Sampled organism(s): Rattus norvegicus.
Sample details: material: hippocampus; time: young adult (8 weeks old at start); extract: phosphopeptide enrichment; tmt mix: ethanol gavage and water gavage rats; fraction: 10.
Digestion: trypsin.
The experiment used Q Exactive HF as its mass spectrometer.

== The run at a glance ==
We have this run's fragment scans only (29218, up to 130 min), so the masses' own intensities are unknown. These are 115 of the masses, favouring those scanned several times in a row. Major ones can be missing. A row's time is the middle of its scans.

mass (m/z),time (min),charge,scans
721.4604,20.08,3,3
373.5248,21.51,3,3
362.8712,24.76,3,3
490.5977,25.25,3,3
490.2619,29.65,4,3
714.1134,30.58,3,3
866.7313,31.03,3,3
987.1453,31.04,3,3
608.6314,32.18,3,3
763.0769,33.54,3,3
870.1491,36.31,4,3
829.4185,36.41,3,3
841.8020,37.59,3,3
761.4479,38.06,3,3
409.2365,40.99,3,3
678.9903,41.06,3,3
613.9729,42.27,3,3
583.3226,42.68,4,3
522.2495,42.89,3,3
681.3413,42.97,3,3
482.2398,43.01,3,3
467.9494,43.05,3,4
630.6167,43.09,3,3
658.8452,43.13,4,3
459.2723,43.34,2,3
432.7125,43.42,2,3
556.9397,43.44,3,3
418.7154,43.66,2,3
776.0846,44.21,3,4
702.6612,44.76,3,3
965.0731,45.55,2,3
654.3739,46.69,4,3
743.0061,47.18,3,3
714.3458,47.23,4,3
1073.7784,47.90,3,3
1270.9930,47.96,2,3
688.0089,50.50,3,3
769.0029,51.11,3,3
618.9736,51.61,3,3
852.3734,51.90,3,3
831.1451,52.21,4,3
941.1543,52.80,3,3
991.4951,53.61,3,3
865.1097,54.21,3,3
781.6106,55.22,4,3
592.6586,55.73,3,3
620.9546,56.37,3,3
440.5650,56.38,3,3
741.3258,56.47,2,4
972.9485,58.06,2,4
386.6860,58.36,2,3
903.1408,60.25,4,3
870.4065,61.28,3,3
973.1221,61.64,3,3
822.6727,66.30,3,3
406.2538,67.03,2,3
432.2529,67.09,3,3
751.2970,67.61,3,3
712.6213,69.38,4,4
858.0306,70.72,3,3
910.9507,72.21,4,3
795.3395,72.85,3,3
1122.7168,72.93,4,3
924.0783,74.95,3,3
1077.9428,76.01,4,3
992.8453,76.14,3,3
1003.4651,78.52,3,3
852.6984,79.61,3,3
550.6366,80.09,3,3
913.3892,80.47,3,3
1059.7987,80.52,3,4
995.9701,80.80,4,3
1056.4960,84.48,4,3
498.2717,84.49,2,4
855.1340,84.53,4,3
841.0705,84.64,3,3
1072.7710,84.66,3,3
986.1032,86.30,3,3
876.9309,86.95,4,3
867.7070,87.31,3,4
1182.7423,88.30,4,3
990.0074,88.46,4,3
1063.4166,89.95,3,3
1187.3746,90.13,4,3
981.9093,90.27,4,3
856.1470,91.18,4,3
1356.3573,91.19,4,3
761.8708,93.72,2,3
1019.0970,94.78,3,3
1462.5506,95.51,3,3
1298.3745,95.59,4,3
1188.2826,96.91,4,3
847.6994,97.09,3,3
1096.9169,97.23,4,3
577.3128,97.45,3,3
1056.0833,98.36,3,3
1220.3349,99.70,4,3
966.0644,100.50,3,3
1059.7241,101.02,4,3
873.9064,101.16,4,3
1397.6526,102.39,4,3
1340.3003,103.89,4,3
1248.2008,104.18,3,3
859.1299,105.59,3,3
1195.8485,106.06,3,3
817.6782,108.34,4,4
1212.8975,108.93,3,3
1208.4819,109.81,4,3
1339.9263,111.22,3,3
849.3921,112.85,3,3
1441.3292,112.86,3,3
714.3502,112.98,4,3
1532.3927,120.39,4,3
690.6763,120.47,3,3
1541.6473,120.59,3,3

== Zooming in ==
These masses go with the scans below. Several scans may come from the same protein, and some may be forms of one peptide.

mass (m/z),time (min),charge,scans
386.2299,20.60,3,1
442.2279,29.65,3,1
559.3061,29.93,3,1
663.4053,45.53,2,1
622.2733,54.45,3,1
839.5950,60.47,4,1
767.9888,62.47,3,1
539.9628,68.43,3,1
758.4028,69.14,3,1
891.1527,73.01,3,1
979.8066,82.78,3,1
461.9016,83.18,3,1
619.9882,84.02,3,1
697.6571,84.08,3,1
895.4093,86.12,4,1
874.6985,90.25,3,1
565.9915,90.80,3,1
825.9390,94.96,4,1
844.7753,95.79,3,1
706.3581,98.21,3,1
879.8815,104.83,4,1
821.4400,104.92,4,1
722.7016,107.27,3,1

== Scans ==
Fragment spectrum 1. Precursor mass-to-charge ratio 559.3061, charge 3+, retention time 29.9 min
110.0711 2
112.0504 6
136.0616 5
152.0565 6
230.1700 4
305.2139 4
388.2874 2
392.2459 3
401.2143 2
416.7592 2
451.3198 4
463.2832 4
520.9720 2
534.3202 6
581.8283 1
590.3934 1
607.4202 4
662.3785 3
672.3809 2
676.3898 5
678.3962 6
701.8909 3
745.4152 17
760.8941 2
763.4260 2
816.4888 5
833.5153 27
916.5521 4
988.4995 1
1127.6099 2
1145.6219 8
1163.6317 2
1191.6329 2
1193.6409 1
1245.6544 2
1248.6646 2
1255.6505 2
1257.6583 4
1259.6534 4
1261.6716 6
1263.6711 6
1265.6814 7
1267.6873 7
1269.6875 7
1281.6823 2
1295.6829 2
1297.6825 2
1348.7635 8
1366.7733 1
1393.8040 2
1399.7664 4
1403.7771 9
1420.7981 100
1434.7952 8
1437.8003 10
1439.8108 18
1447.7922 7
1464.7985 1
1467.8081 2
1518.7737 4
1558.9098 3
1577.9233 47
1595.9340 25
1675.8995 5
ID: [TMTpro]-SAAQT[Phospho]PERK[TMTpro] (prob. 0.99)
Peak assignments:
451.3198  y1
607.4202  y2
833.5153  y4
392.2459  b1
463.2832  b2
534.3202  b3
662.3785  b4
590.3934  y2-NH3
816.4888  y4-NH3
916.5521  y5-H3PO4
745.4152  b5-H3PO4
1127.6099  b8-H3PO4
1675.8995  p
305.2139  tag ion

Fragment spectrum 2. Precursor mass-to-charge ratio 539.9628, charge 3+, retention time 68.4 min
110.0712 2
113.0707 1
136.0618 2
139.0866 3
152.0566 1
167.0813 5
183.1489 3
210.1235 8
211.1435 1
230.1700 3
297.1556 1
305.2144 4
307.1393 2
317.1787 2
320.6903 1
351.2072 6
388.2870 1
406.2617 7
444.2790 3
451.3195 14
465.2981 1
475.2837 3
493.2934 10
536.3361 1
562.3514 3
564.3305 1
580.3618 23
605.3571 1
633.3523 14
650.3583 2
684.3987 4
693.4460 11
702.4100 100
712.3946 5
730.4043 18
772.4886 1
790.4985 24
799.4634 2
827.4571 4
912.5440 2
ID: [TMTpro]-TSAS[Phospho]PPLEK[TMTpro] (prob. 0.99)
Peak assignments:
451.3195  y1
580.3618  y2
693.4460  y3
790.4985  y4
444.2790  y5++
406.2617  b1
493.2934  b2
564.3305  b3
562.3514  y2-H2O
772.4886  y4-H2O
475.2837  b2-H2O
633.3523  b4-H3PO4
730.4043  b5-H3PO4
827.4571  b6-H3PO4
465.2981  a2
536.3361  a3
183.1489  int. PL-CO
211.1435  int. PL
305.2144  tag ion

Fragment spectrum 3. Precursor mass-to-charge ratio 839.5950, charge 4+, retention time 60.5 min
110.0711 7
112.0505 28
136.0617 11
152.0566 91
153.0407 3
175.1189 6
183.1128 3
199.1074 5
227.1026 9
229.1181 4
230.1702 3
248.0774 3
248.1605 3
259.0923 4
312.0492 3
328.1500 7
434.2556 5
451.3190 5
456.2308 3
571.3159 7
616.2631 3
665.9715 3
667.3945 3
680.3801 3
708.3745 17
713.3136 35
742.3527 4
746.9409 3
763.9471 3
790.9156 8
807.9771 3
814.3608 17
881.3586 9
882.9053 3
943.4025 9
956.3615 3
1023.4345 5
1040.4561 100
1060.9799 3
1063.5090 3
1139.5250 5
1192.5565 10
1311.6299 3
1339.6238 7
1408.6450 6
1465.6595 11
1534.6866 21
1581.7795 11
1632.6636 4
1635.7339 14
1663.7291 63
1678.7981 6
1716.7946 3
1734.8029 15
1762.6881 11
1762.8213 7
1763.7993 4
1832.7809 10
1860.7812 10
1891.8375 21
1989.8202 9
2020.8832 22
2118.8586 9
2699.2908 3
ID: [TMTpro]-EHHPEEEFS[Phospho]GS[Phospho]EVEEVPETPC[Carbamidomethyl]GSHR (prob. 0.99)
Peak assignments:
175.1189  y1
456.2308  y4
616.2631  y5
713.3136  y6
814.3608  y7
943.4025  y8
1040.4561  y9
1139.5250  y10
434.2556  b1
571.3159  b2
708.3745  b3
1063.5090  b6
1192.5565  b7
1339.6238  b8
1023.4345  y9-NH3
1408.6450  b9-H3PO4
1465.6595  b10-H3PO4
1632.6636  b11-H3PO4
881.3586  b12-H3PO4++
1860.7812  b13-H3PO4
1989.8202  b14-H3PO4
2118.8586  b15-H3PO4
680.3801  a3
1311.6299  a8
199.1074  int. TP
227.1026  int. PE
229.1181  int. EV
259.0923  int. EE
328.1500  int. PET
110.0711  imm H

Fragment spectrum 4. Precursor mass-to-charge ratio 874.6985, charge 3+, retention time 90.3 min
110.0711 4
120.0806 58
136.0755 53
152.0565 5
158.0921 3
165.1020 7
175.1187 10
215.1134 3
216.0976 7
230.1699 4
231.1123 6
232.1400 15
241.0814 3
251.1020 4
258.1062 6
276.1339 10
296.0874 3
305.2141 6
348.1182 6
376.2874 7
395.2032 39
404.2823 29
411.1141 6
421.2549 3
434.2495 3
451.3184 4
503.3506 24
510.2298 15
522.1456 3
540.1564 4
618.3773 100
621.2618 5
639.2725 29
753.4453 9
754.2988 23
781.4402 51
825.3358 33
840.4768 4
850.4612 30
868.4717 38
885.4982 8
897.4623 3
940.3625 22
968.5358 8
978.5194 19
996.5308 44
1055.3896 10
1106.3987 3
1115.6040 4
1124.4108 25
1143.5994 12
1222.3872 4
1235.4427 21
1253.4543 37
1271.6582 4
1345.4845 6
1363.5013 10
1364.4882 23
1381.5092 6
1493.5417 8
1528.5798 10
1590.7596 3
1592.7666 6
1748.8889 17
ID: [TMTpro]-VVDYSQFQES[Phospho]DDADEDYGR (prob. 0.99)
Peak assignments:
175.1187  y1
232.1400  y2
395.2032  y3
510.2298  y4
639.2725  y5
754.2988  y6
825.3358  y7
940.3625  y8
1055.3896  y9
1222.3872  y10
404.2823  b1
503.3506  b2
618.3773  b3
781.4402  b4
868.4717  b5
996.5308  b6
1143.5994  b7
1271.6582  b8
158.0921  y1-NH3
215.1134  y2-NH3
621.2618  y5-H2O
1124.4108  y10-H3PO4
1253.4543  y11-H3PO4
1381.5092  y12-H3PO4
1528.5798  y13-H3PO4
850.4612  b5-H2O
978.5194  b6-H2O
376.2874  a1
753.4453  a4
840.4768  a5
968.5358  a6
1115.6040  a7
216.0976  int. SQ
251.1020  int. YS
258.1062  int. QE
276.1339  int. QF
120.0806  imm F
136.0755  imm Y
305.2141  tag ion

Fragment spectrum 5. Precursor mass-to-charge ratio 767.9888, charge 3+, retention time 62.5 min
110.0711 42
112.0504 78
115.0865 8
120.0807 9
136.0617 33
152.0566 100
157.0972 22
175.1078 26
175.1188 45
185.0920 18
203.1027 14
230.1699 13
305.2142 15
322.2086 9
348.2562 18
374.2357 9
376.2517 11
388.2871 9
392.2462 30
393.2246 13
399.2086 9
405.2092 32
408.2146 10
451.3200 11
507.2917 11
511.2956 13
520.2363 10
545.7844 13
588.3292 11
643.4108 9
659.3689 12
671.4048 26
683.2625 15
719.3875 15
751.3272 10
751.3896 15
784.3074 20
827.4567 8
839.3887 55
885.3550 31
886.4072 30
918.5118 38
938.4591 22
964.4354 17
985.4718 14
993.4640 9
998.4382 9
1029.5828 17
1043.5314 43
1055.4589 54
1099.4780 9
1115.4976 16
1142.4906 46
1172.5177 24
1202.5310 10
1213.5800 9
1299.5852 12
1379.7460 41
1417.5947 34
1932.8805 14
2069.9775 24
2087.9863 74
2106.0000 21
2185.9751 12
ID: [TMTpro]-SPS[Phospho]LSS[Phospho]HSGLTTTC[Carbamidomethyl]C[Carbamidomethyl]SR (prob. 0.40); or [TMTpro]-SPS[Phospho]LS[Phospho]SHSGLTTTC[Carbamidomethyl]C[Carbamidomethyl]SR (prob. 0.30); or [TMTpro]-SPSLS[Phospho]S[Phospho]HSGLTTTC[Carbamidomethyl]C[Carbamidomethyl]SR (prob. 0.25)
The fragments leave the site open.
Peak assignments (first sequence):
175.1188  y1
683.2625  y5
784.3074  y6
885.3550  y7
998.4382  y8
1055.4589  y9
1142.4906  y10
392.2462  b1
1417.5947  b10
671.4048  b4-H3PO4
110.0711  imm H
305.2142  tag ion

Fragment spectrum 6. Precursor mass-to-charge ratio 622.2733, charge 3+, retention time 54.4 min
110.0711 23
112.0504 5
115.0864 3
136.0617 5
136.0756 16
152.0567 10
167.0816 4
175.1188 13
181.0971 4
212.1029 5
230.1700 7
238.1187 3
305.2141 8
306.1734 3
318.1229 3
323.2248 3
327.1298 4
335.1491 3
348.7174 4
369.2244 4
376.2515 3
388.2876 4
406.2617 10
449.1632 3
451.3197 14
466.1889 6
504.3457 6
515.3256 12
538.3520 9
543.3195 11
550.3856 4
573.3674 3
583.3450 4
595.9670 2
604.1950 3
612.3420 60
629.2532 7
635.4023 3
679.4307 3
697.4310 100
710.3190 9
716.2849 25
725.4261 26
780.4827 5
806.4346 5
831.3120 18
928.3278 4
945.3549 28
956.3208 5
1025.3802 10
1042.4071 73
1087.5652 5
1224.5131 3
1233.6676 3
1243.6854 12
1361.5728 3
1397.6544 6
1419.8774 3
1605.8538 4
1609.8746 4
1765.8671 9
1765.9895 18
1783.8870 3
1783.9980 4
ID: [TMTpro]-THS[Phospho]LPNDSYMC[Carbamidomethyl]R (prob. 0.99)
Peak assignments:
175.1188  y1
335.1491  y2
466.1889  y3
629.2532  y4
716.2849  y5
831.3120  y6
945.3549  y7
1042.4071  y8
406.2617  b1
543.3195  b2
710.3190  b3
318.1229  y2-NH3
449.1632  y3-NH3
928.3278  y7-NH3
1025.3802  y8-NH3
1224.5131  y10-H3PO4
1361.5728  y11-H3PO4
612.3420  b3-H3PO4
725.4261  b4-H3PO4
515.3256  a2
212.1029  int. PN
327.1298  int. PND
110.0711  imm H
136.0756  imm Y
305.2141  tag ion

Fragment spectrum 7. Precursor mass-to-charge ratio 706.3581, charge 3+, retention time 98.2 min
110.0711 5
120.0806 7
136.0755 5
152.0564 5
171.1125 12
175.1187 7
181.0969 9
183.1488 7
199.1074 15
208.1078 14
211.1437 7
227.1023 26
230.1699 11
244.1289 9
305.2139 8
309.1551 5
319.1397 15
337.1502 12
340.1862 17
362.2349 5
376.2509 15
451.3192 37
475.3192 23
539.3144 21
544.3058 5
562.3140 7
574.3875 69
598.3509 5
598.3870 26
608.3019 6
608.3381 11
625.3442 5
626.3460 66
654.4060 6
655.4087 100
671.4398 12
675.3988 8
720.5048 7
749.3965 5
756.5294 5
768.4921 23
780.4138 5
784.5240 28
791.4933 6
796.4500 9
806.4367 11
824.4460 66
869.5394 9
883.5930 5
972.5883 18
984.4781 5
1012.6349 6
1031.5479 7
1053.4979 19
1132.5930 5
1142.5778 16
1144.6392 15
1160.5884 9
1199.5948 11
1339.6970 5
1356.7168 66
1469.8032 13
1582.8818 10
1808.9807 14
ID: [TMTpro]-AYSPTC[Carbamidomethyl]S[Phospho]PTLGFK[TMTpro] (prob. 0.99)
Peak assignments:
451.3192  y1
598.3870  y2
655.4087  y3
768.4921  y4
869.5394  y5
376.2509  b1
539.3144  b2
626.3460  b3
824.4460  b5
984.4781  b6
608.3381  b3-H2O
806.4367  b5-H2O
1053.4979  b7-H3PO4
598.3509  a3
796.4500  a5
171.1125  int. LG
181.0969  int. PT-H2O
199.1074  int. PT
120.0806  imm F
136.0755  imm Y
305.2139  tag ion

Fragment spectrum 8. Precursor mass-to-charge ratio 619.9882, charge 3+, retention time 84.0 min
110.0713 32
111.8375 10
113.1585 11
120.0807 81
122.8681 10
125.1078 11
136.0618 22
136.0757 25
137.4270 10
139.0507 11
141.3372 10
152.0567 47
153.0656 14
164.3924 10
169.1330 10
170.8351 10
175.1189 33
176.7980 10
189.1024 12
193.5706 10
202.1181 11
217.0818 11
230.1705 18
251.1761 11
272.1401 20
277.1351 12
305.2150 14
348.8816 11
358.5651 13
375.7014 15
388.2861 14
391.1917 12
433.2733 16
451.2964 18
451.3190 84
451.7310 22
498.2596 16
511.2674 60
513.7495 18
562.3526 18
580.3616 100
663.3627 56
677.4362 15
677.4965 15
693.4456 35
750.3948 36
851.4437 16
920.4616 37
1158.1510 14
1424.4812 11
ID: [TMTpro]-QTESTS[Phospho]FLEK[TMTpro] (prob. 0.95)
Peak assignments:
451.3190  y1
580.3616  y2
693.4456  y3
433.2733  b1
663.3627  b3
750.3948  b4
851.4437  b5
562.3526  y2-H2O
920.4616  b6-H3PO4
217.0818  int. ES
120.0807  imm F
305.2150  tag ion

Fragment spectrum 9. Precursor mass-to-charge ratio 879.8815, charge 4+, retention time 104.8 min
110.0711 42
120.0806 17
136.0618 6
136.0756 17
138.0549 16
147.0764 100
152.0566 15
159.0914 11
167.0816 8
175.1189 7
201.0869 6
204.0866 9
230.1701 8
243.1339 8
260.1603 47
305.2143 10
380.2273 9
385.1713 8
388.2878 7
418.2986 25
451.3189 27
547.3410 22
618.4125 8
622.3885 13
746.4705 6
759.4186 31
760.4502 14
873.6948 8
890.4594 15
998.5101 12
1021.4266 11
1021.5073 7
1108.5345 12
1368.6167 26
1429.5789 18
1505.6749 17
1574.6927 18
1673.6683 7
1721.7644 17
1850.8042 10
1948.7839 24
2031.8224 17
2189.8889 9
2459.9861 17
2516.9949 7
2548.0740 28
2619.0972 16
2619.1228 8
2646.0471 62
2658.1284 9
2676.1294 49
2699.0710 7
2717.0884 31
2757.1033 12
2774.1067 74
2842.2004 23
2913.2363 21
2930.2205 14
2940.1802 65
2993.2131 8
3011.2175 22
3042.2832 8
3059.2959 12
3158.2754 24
ID: [TMTpro]-IEPDMMSMEHS[Phospho]FETASHDGEAGPSAEVLQ (prob. 0.90)
Peak assignments:
147.0764  y1
260.1603  y2
418.2986  b1
547.3410  b2
759.4186  b4
890.4594  b5
1021.5073  b6
1108.5345  b7
1368.6167  b9
1505.6749  b10
1948.7839  b13
2459.9861  b18
2516.9949  b19
2646.0471  b20
2717.0884  b21
2774.1067  b22
3158.2754  b26
243.1339  y2-NH3
1574.6927  b11-H3PO4
1721.7644  b12-H3PO4
1850.8042  b13-H3PO4
2031.8224  b14-H2O
2189.8889  b16-H2O
2548.0740  b20-H3PO4
2619.1228  b21-H3PO4
2699.0710  b21-H2O
2676.1294  b22-H3PO4
2940.1802  b24-H2O
3011.2175  b25-H2O
201.0869  int. EA
385.1713  int. PSAE
110.0711  imm H
120.0806  imm F
305.2143  tag ion

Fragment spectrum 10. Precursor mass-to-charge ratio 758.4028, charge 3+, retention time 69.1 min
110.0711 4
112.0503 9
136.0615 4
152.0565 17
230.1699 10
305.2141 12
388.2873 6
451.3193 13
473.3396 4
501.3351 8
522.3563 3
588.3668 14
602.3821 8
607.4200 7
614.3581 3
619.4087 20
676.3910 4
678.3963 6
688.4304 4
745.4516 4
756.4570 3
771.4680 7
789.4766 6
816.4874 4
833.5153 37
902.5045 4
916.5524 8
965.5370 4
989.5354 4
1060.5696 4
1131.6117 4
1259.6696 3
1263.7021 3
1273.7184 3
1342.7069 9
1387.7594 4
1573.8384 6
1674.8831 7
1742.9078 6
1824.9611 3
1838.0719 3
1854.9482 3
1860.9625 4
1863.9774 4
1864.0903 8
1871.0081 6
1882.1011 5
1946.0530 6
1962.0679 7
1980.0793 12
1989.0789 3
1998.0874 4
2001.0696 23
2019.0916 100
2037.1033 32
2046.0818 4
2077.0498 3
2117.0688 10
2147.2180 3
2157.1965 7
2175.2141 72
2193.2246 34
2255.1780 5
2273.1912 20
Against scan 1, this peptide measures about 597.29 Da heavier. The peaks in common include that scan's y1, y2 and y4. Moved by the same mass: that scan's b1 to 989.5354 (b6 here), b2 to 1060.5696 (b7 here), b3 to 1131.6117 (b8 here), b4 to 1259.6696 (b9 here).
ID: [TMTpro]-PVTWNSAAQT[Phospho]PERK[TMTpro] (prob. 0.99)
Peak assignments:
451.3193  y1
607.4200  y2
833.5153  y4
501.3351  b2
602.3821  b3
902.5045  b5
989.5354  b6
1060.5696  b7
1131.6117  b8
1259.6696  b9
816.4874  y4-NH3
916.5524  y5-H3PO4
1273.7184  y9-H3PO4
1387.7594  y10-H3PO4
1573.8384  y11-H3PO4
1674.8831  y12-H3PO4
1342.7069  b10-H3PO4
473.3396  a2
2273.1912  p
305.2141  tag ion

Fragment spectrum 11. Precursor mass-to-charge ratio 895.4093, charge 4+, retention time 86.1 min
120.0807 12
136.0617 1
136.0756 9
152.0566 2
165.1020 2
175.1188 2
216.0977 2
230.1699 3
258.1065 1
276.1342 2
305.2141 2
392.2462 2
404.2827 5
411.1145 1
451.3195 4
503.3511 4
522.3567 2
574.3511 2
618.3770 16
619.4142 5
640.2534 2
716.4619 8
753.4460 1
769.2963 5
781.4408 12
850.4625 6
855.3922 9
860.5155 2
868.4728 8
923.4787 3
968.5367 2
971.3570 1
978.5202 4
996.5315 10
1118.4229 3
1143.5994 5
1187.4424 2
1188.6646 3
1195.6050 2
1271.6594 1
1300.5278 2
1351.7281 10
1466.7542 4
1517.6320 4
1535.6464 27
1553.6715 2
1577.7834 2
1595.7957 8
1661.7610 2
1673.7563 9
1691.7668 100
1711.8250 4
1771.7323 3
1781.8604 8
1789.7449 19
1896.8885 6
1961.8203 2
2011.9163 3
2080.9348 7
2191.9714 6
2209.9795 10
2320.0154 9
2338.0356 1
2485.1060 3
Relative to scan 4, the neutral mass is about 956.53 Da heavier. The peaks in common include scan 4's b1, b2, b3, b4, b5, b6, b7 and b8. Shifted by that mass: that scan's y2 to 1188.6646 (y9 here), y3 to 1351.7281 (y10 here), y4 to 1466.7542 (y11 here), y5 to 1595.7957 (y12 here), y7 to 1781.8604 (y14 here).
ID: [TMTpro]-VVDYSQFQES[Phospho]DDADEDYGRDSGPPAK[TMTpro] (prob. 0.99)
Peak assignments:
451.3195  y1
522.3567  y2
619.4142  y3
716.4619  y4
860.5155  y6
1188.6646  y9
1351.7281  y10
1466.7542  y11
1595.7957  y12
1781.8604  y14
1896.8885  y15
2011.9163  y16
404.2827  b1
503.3511  b2
618.3770  b3
781.4408  b4
868.4728  b5
996.5315  b6
1143.5994  b7
1271.6594  b8
1577.7834  y12-H2O
2080.9348  y17-H3PO4
2209.9795  y18-H3PO4
2338.0356  y19-H3PO4
2485.1060  y20-H3PO4
850.4625  b5-H2O
978.5202  b6-H2O
753.4460  a4
968.5367  a6
216.0977  int. SQ
258.1065  int. QE
276.1342  int. QF
120.0807  imm F
136.0756  imm Y
305.2141  tag ion

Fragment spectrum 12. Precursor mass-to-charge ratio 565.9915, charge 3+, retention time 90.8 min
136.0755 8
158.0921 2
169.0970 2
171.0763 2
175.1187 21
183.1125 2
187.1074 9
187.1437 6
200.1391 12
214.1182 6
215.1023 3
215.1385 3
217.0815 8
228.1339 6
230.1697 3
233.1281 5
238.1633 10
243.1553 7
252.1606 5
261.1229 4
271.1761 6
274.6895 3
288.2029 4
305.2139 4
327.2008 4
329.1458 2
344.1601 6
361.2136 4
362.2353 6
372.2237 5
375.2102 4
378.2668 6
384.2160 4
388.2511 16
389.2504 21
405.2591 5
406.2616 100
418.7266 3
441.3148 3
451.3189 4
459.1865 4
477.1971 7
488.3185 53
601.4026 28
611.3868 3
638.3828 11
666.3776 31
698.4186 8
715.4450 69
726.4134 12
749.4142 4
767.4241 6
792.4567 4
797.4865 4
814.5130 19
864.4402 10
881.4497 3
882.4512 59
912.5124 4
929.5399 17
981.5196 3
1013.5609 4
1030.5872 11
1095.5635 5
ID: [TMTpro]-TPYTDVNIVTIR (prob. 0.99)
Peak assignments:
175.1187  y1
288.2029  y2
389.2504  y3
488.3185  y4
601.4026  y5
715.4450  y6
814.5130  y7
929.5399  y8
1030.5872  y9
406.2616  b1
666.3776  b3
767.4241  b4
882.4512  b5
981.5196  b6
1095.5635  b7
158.0921  y1-NH3
271.1761  y2-NH3
372.2237  y3-NH3
698.4186  y6-NH3
797.4865  y7-NH3
912.5124  y8-NH3
1013.5609  y9-NH3
749.4142  b4-H2O
864.4402  b5-H2O
378.2668  a1
638.3828  a3
187.1074  int. DV-CO
187.1437  int. TI-CO
200.1391  int. NI-CO
214.1182  int. VN
215.1023  int. DV
215.1385  int. TI
217.0815  int. TD
228.1339  int. NI
233.1281  int. PY-CO
261.1229  int. PY
327.2008  int. VNI
329.1458  int. DVN
477.1971  int. PYTD
136.0755  imm Y
305.2139  tag ion

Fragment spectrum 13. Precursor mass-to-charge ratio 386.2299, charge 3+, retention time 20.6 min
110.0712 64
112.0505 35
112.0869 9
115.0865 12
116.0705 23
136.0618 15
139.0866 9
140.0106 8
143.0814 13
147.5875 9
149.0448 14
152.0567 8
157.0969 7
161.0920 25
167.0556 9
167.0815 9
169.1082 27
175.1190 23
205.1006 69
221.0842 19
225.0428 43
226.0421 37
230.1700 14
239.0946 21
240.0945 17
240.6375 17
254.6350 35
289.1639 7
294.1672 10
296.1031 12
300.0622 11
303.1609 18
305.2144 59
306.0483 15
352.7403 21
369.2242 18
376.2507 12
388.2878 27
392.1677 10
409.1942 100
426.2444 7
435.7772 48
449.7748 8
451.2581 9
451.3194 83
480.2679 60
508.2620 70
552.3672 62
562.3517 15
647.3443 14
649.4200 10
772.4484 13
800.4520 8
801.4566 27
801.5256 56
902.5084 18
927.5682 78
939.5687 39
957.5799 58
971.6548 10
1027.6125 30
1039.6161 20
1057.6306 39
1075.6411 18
ID: HRDVPTK[TMTpro] (prob. 0.95)
Peak assignments:
451.3194  y1
552.3672  y2
649.4200  y3
294.1672  b2
147.5875  b2++
409.1942  b3
205.1006  b3++
508.2620  b4
254.6350  b4++
303.1609  b5++
392.1677  b3-NH3
480.2679  a4
110.0712  imm H
112.0869  imm R-NH3
305.2144  tag ion

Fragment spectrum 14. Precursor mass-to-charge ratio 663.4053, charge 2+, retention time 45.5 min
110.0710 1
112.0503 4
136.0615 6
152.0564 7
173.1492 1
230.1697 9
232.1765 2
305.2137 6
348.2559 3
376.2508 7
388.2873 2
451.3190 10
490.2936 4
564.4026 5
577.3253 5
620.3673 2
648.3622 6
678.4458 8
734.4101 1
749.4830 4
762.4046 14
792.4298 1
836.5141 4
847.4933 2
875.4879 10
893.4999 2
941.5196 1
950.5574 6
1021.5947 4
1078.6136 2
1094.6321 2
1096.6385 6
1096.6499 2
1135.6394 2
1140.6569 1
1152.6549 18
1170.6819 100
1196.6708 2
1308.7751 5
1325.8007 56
ID: [TMTpro]-ANSANLK[TMTpro] (prob. 0.99)
Peak assignments:
451.3190  y1
564.4026  y2
678.4458  y3
749.4830  y4
836.5141  y5
950.5574  y6
376.2508  b1
490.2936  b2
577.3253  b3
648.3622  b4
762.4046  b5
875.4879  b6
348.2559  a1
620.3673  a4
734.4101  a5
847.4933  a6
1325.8007  p
305.2137  tag ion

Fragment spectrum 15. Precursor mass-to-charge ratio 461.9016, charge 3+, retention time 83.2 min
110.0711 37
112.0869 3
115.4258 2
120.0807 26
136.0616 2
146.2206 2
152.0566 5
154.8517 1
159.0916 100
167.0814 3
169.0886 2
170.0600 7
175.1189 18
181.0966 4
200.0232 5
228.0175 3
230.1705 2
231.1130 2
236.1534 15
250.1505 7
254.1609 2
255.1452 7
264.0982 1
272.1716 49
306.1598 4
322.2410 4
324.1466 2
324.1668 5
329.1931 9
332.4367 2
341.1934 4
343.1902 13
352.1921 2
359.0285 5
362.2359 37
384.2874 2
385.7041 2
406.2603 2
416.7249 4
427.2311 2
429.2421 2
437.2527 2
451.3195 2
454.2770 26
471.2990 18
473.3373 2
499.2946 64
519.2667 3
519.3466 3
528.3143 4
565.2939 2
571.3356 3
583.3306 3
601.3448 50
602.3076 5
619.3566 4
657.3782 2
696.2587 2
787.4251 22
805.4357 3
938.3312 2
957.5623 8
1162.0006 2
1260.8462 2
ID: [TMTpro]-GHWFLS[Phospho]PR (prob. 0.99)
Peak assignments:
175.1189  y1
272.1716  y2
362.2359  b1
499.2946  b2
250.1505  b2++
343.1902  b3++
416.7249  b4++
254.1609  y2-H2O
255.1452  y2-NH3
341.1934  y3-H3PO4
454.2770  y4-H3PO4
601.3448  y5-H3PO4
787.4251  y6-H3PO4
471.2990  a2
657.3782  a3
429.2421  p-H3PO4+++
324.1466  int. HW
110.0711  imm H
112.0869  imm R-NH3
120.0807  imm F
159.0916  imm W

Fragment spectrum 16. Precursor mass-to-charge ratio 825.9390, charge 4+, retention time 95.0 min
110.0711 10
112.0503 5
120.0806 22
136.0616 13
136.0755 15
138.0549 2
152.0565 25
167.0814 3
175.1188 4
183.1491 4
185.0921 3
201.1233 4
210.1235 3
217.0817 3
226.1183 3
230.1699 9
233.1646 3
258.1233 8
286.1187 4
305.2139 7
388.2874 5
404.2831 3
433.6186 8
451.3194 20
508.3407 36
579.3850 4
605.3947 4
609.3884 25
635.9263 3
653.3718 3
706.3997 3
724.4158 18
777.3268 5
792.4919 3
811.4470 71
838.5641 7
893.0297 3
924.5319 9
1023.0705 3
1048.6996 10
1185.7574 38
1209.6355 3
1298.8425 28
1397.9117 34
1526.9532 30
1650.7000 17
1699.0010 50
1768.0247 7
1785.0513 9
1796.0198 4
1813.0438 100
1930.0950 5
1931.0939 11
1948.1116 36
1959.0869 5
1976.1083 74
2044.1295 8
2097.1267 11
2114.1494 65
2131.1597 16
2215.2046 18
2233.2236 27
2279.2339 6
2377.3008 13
ID: [TMTpro]-TK[TMTpro]PLHLVEGDNYS[Phospho]SFISDTGK[TMTpro] (prob. 0.80); or [TMTpro]-TK[TMTpro]PLHLVEGDNYSS[Phospho]FISDTGK[TMTpro] (prob. 0.15)
The fragments leave the site open.
Peak assignments (first sequence):
451.3194  y1
508.3407  y2
609.3884  y3
724.4158  y4
811.4470  y5
924.5319  y6
838.5641  b2
1048.6996  b4
1185.7574  b5
1298.8425  b6
433.6186  b6+++
1397.9117  b7
1526.9532  b8
792.4919  b9++
1699.0010  b10
1813.0438  b11
1976.1083  b12
706.3997  y4-H2O
1796.0198  b11-NH3
1959.0869  b12-NH3
1023.0705  b13-H3PO4++
2279.2339  b15-H3PO4
1785.0513  a11
1948.1116  a12
201.1233  int. IS
217.0817  int. DT
110.0711  imm H
120.0806  imm F
136.0755  imm Y
305.2139  tag ion

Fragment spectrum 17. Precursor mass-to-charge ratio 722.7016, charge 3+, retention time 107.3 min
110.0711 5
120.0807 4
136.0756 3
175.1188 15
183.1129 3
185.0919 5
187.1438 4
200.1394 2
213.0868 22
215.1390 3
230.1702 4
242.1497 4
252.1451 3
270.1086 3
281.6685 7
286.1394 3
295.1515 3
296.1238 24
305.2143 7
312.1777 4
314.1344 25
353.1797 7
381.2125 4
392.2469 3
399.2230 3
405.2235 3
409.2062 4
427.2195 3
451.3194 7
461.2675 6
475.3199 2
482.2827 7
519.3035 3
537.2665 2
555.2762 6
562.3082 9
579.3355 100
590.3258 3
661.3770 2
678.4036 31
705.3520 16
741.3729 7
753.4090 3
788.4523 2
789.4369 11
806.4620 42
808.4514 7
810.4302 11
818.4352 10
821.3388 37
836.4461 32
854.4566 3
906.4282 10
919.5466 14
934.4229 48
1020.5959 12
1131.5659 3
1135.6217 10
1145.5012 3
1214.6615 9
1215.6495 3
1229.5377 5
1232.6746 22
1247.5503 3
ID: [TMTpro]-SS[Phospho]FDLPDTLQVPGLHR (prob. 0.90); or [TMTpro]-S[Phospho]SFDLPDTLQVPGLHR (prob. 0.05)
The fragments leave the site open.
Peak assignments (first sequence):
175.1188  y1
312.1777  y2
482.2827  y4
579.3355  y5
678.4036  y6
806.4620  y7
919.5466  y8
1020.5959  y9
1135.6217  y10
1232.6746  y11
392.2469  b1
821.3388  b4
934.4229  b5
1247.5503  b8
295.1515  y2-NH3
562.3082  y5-NH3
661.3770  y6-NH3
789.4369  y7-NH3
1214.6615  y11-H2O
1215.6495  y11-NH3
461.2675  b2-H3PO4
836.4461  b5-H3PO4
1229.5377  b8-H2O
906.4282  a5
185.0919  int. PD-CO
187.1438  int. TL-CO
213.0868  int. PD
215.1390  int. TL
242.1497  int. LQ
296.1238  int. PDT-H2O
314.1344  int. PDT
405.2235  int. PGLH
427.2195  int. LPDT
555.2762  int. PDTLQ
110.0711  imm H
120.0807  imm F
305.2143  tag ion

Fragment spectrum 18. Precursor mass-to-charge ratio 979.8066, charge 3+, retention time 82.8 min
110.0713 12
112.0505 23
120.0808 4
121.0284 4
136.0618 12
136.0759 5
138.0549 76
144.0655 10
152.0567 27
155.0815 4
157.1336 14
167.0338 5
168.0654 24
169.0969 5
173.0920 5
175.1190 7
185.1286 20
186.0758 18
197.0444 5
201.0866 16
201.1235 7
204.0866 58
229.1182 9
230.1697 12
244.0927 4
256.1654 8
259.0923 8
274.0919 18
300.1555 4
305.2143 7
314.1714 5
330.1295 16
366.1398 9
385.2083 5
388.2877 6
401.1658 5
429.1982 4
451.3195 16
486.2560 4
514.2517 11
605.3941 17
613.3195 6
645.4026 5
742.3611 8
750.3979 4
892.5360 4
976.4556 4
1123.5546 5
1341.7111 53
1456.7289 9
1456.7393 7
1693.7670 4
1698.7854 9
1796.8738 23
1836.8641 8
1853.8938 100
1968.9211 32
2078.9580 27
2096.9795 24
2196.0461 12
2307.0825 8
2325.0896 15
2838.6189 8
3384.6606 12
ID: ALAEEVEVQDGPNEDGNMFMRPGK[TMTpro] (prob. 0.99)
Peak assignments:
451.3195  y1
605.3941  y3
892.5360  y5
1341.7111  y9
1456.7393  y10
1796.8738  y13
1853.8938  y14
1968.9211  y15
2096.9795  y16
2196.0461  y17
2325.0896  y18
185.1286  b2
256.1654  b3
385.2083  b4
514.2517  b5
613.3195  b6
742.3611  b7
1836.8641  y14-NH3
976.4556  y15-NH3++
2078.9580  y16-H2O
2307.0825  y18-H2O
157.1336  a2
486.2560  a5
155.0815  int. GP
173.0920  int. AE-CO
201.0866  int. AE
201.1235  int. EV-CO
229.1182  int. EV
244.0927  int. QD
259.0923  int. EE
314.1714  int. LAE
330.1295  int. AEE
429.1982  int. AEEV
120.0808  imm F
305.2143  tag ion

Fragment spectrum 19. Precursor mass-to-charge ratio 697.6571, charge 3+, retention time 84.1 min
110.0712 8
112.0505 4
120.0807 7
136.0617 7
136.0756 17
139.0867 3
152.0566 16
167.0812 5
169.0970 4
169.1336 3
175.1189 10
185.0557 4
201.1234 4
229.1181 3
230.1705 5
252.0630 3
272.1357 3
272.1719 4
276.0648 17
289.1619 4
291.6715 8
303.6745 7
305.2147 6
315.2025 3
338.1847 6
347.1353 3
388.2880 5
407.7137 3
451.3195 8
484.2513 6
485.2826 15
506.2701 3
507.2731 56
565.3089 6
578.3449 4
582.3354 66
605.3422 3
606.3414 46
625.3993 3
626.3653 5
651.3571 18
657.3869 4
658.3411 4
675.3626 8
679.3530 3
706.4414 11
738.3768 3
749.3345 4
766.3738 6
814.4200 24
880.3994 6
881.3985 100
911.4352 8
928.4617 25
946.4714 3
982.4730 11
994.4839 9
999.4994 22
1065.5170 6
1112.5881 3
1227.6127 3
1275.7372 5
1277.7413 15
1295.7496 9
ID: [TMTpro]-SDVC[Carbamidomethyl]DLANYS[Phospho]PPVNR (prob. 0.99)
Peak assignments:
175.1189  y1
289.1619  y2
485.2826  y4
582.3354  y5
291.6715  y5++
749.3345  y6
507.2731  b2
606.3414  b3
766.3738  b4
881.3985  b5
994.4839  b6
1065.5170  b7
272.1357  y2-NH3
565.3089  y5-NH3
651.3571  y6-H3PO4
814.4200  y7-H3PO4
407.7137  y7-H3PO4++
928.4617  y8-H3PO4
999.4994  y9-H3PO4
1112.5881  y10-H3PO4
1227.6127  y11-H3PO4
578.3449  a3
738.3768  a4
201.1234  int. DL-CO
229.1181  int. DL
276.0648  int. C[Carbamidomethyl]D
136.0756  imm Y
305.2147  tag ion

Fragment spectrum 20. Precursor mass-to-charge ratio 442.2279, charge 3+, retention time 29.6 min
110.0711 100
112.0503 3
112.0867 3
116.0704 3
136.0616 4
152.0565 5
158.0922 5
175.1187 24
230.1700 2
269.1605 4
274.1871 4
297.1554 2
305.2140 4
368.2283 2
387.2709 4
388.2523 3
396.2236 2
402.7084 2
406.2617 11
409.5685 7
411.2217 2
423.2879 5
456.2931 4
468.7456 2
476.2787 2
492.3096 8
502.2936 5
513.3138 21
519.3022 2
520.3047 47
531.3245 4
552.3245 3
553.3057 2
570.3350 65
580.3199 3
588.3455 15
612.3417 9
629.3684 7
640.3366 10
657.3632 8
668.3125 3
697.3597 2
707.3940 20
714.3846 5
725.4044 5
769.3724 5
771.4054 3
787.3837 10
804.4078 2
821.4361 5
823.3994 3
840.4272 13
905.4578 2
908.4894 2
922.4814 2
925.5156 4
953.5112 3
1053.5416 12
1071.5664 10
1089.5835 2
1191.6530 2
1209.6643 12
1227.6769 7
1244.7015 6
ID: [TMTpro]-TNHGGS[Phospho]LVR (prob. 0.99)
Peak assignments:
175.1187  y1
274.1871  y2
387.2709  y3
668.3125  y6
406.2617  b1
520.3047  b2
657.3632  b3
714.3846  b4
771.4054  b5
158.0922  y1-NH3
456.2931  y4-H3PO4
513.3138  y5-H3PO4
570.3350  y6-H3PO4
707.3940  y7-H3PO4
821.4361  y8-H3PO4
411.2217  y8-H3PO4++
502.2936  b2-H2O
640.3366  b3-NH3
697.3597  b4-NH3
840.4272  b6-H3PO4
953.5112  b7-H3PO4
492.3096  a2
629.3684  a3
409.5685  p-H3PO4+++
110.0711  imm H
112.0867  imm R-NH3
305.2140  tag ion

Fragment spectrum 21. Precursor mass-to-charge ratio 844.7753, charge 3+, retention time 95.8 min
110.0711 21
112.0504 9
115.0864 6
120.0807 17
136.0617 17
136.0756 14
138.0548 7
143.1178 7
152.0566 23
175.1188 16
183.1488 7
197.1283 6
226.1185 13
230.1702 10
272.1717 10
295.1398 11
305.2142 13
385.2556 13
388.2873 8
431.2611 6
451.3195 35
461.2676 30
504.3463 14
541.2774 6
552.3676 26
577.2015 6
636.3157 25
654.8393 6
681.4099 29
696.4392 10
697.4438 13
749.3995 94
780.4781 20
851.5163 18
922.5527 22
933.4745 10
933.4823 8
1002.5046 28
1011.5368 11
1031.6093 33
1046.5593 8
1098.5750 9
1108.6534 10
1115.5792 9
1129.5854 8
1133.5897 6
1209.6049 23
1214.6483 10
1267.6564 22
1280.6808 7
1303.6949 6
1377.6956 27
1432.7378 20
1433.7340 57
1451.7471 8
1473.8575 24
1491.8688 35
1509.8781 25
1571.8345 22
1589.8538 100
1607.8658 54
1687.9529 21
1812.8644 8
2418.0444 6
ID: [TMTpro]-SEDLPSS[Phospho]PQVSVAAVETK[TMTpro] (prob. 0.98)
Peak assignments:
451.3195  y1
552.3676  y2
681.4099  y3
780.4781  y4
851.5163  y5
922.5527  y6
1108.6534  y8
636.3157  b3
749.3995  b4
933.4823  b6
1002.5046  b7-H3PO4
577.2015  int. PSS[Phospho]PQ
305.2142  tag ion

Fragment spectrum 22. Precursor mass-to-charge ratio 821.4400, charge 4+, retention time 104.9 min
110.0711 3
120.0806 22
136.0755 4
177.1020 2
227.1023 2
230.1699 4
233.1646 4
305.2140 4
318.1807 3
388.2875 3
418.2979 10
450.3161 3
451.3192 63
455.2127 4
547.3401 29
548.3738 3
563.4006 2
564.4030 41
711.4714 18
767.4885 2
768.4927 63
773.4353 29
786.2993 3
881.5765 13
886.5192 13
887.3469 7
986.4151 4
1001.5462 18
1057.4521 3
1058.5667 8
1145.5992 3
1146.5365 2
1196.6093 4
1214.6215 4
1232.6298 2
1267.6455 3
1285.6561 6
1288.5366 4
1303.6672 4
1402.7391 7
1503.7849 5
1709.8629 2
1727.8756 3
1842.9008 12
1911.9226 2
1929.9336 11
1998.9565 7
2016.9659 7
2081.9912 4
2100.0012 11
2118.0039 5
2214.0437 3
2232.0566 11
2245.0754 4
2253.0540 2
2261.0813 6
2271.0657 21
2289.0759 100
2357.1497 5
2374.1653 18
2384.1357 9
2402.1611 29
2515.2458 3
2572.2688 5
ID: [TMTpro]-IEPELDGSSAVTSHDSSTNGLIGFIK[TMTpro] (prob. 0.99)
Peak assignments:
451.3192  y1
564.4030  y2
711.4714  y3
768.4927  y4
881.5765  y5
418.2979  b1
547.3401  b2
773.4353  b4
886.5192  b5
1001.5462  b6
1058.5667  b7
1145.5992  b8
1232.6298  b9
1303.6672  b10
1402.7391  b11
1503.7849  b12
1727.8756  b14
1842.9008  b15
1929.9336  b16
2016.9659  b17
2118.0039  b18
2232.0566  b19
2289.0759  b20
2402.1611  b21
2515.2458  b22
2572.2688  b23
1214.6215  b9-H2O
1285.6561  b10-H2O
1709.8629  b14-H2O
1911.9226  b16-H2O
1998.9565  b17-H2O
2100.0012  b18-H2O
2214.0437  b19-H2O
2271.0657  b20-H2O
2384.1357  b21-H2O
2261.0813  a20
2374.1653  a21
227.1023  int. EP
318.1807  int. IGF
455.2127  int. PELD
110.0711  imm H
120.0806  imm F
305.2140  tag ion

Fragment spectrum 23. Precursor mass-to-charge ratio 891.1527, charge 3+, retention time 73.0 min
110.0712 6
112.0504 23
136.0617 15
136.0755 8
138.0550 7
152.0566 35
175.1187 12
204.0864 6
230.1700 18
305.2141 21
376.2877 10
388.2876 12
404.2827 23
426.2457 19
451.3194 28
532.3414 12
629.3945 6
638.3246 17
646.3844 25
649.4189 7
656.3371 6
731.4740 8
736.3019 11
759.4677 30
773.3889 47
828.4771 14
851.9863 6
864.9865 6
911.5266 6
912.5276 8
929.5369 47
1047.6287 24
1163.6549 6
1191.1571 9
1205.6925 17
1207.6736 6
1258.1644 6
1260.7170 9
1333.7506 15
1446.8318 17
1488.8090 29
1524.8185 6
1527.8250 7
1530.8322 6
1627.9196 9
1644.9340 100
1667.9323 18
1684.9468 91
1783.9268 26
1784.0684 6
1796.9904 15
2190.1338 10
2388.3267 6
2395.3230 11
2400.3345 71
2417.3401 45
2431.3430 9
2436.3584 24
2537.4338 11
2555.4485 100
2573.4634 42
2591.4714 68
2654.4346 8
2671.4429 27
ID: [TMTpro]-VQNLS[Phospho]TPTLQK[TMTpro]PNQTSAR (prob. 0.65); or [TMTpro]-VQNLST[Phospho]PTLQK[TMTpro]PNQTSAR (prob. 0.30)
The fragments leave the site open.
Peak assignments (first sequence):
175.1187  y1
773.3889  y7
1205.6925  y8
1333.7506  y9
1446.8318  y10
1644.9340  y12
404.2827  b1
532.3414  b2
646.3844  b3
759.4677  b4
1627.9196  y12-NH3
864.9865  y13-NH3++
929.5369  b6-H3PO4
376.2877  a1
731.4740  a4
2671.4429  p
305.2141  tag ion

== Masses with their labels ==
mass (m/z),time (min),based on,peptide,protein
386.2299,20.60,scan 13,HRDVPTK[TMTpro],Phyhip
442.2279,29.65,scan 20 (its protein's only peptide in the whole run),[TMTpro]-TNHGGS[Phospho]LVR,Fryl (rests on one peptide)
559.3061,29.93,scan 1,[TMTpro]-SAAQT[Phospho]PERK[TMTpro],Rftn2
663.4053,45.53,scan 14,[TMTpro]-ANSANLK[TMTpro],Gpi
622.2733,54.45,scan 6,[TMTpro]-THS[Phospho]LPNDSYMC[Carbamidomethyl]R,Cacna1g
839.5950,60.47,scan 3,[TMTpro]-EHHPEEEFS[Phospho]GS[Phospho]EVEEVPETPC[Carbamidomethyl]GSHR,Tp53bp1
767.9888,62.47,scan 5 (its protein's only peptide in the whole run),[TMTpro]-SPS[Phospho]LSS[Phospho]HSGLTTTC[Carbamidomethyl]C[Carbamidomethyl]SR (site uncertain),Kcnd3 (rests on one peptide)
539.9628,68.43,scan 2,[TMTpro]-TSAS[Phospho]PPLEK[TMTpro],Nucks1
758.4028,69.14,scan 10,[TMTpro]-PVTWNSAAQT[Phospho]PERK[TMTpro],Rftn2
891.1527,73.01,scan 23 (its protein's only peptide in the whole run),[TMTpro]-VQNLS[Phospho]TPTLQK[TMTpro]PNQTSAR (site uncertain),Aqp4 (rests on one peptide)
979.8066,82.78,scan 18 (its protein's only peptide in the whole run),ALAEEVEVQDGPNEDGNMFMRPGK[TMTpro],Cyc1 (rests on one peptide)
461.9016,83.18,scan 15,[TMTpro]-GHWFLS[Phospho]PR,Phyhip (or a close relative)
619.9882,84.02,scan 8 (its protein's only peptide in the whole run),[TMTpro]-QTESTS[Phospho]FLEK[TMTpro],Psma6 (rests on one peptide)
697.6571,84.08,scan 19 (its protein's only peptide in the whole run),[TMTpro]-SDVC[Carbamidomethyl]DLANYS[Phospho]PPVNR,Stambpl1 (rests on one peptide)
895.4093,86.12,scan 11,[TMTpro]-VVDYSQFQES[Phospho]DDADEDYGRDSGPPAK[TMTpro],Nucks1
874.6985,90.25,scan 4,[TMTpro]-VVDYSQFQES[Phospho]DDADEDYGR,Nucks1
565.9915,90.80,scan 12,[TMTpro]-TPYTDVNIVTIR,Idh3a
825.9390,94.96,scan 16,[TMTpro]-TK[TMTpro]PLHLVEGDNYS[Phospho]SFISDTGK[TMTpro] (site uncertain),Nacc1
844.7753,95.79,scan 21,[TMTpro]-SEDLPSS[Phospho]PQVSVAAVETK[TMTpro],Tp53bp1
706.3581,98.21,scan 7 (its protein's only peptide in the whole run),[TMTpro]-AYSPTC[Carbamidomethyl]S[Phospho]PTLGFK[TMTpro],Ahdc1 (rests on one peptide)
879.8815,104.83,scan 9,[TMTpro]-IEPDMMSMEHS[Phospho]FETASHDGEAGPSAEVLQ,Nacc1
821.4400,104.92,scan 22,[TMTpro]-IEPELDGSSAVTSHDSSTNGLIGFIK[TMTpro],Gpi
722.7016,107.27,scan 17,[TMTpro]-SS[Phospho]FDLPDTLQVPGLHR (site uncertain),Cacna1g

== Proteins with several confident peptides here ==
- Scans 1 and 10: 2 peptides of Raftlin family member 2 (Rftn2, A0ABK0LKZ9). These scans cover residues 395-408 of its 506 residues.
- Scans 2, 4 and 11: 3 peptides of Nuclear ubiquitous casein and cyclin-dependent kinase substrate 1 (Nucks1, Q9EPJ0). These scans cover residues 10-35 and 220-228 of its 243 residues.
- Scans 3 and 21: 2 peptides of TP53-binding protein 1 (Tp53bp1, F1M842). These scans cover residues 264-281 and 653-677 of its 1972 residues.
- Scans 6 and 17: 2 peptides of Voltage-dependent T-type calcium channel subunit alpha-1G (Cacna1g, O54898). These scans cover residues 1149-1164 and 1922-1933 of its 2254 residues.
- Scans 9 and 16: 2 peptides of Nucleus accumbens-associated protein 1 (Nacc1, O35260). These scans cover residues 465-514 of its 514 residues.
- Scans 13 and 15: 2 peptides of Phytanoyl-CoA hydroxylase-interacting protein (Phyhip, Q568Z9). These scans cover residues 54-60 and 74-81 of its 330 residues. 1 of the peptides could also come from a close relative.
- Scans 14 and 22: 2 peptides of Glucose-6-phosphate isomerase (Gpi, Q6P6V0). These scans cover residues 19-25 and 525-550 of its 558 residues.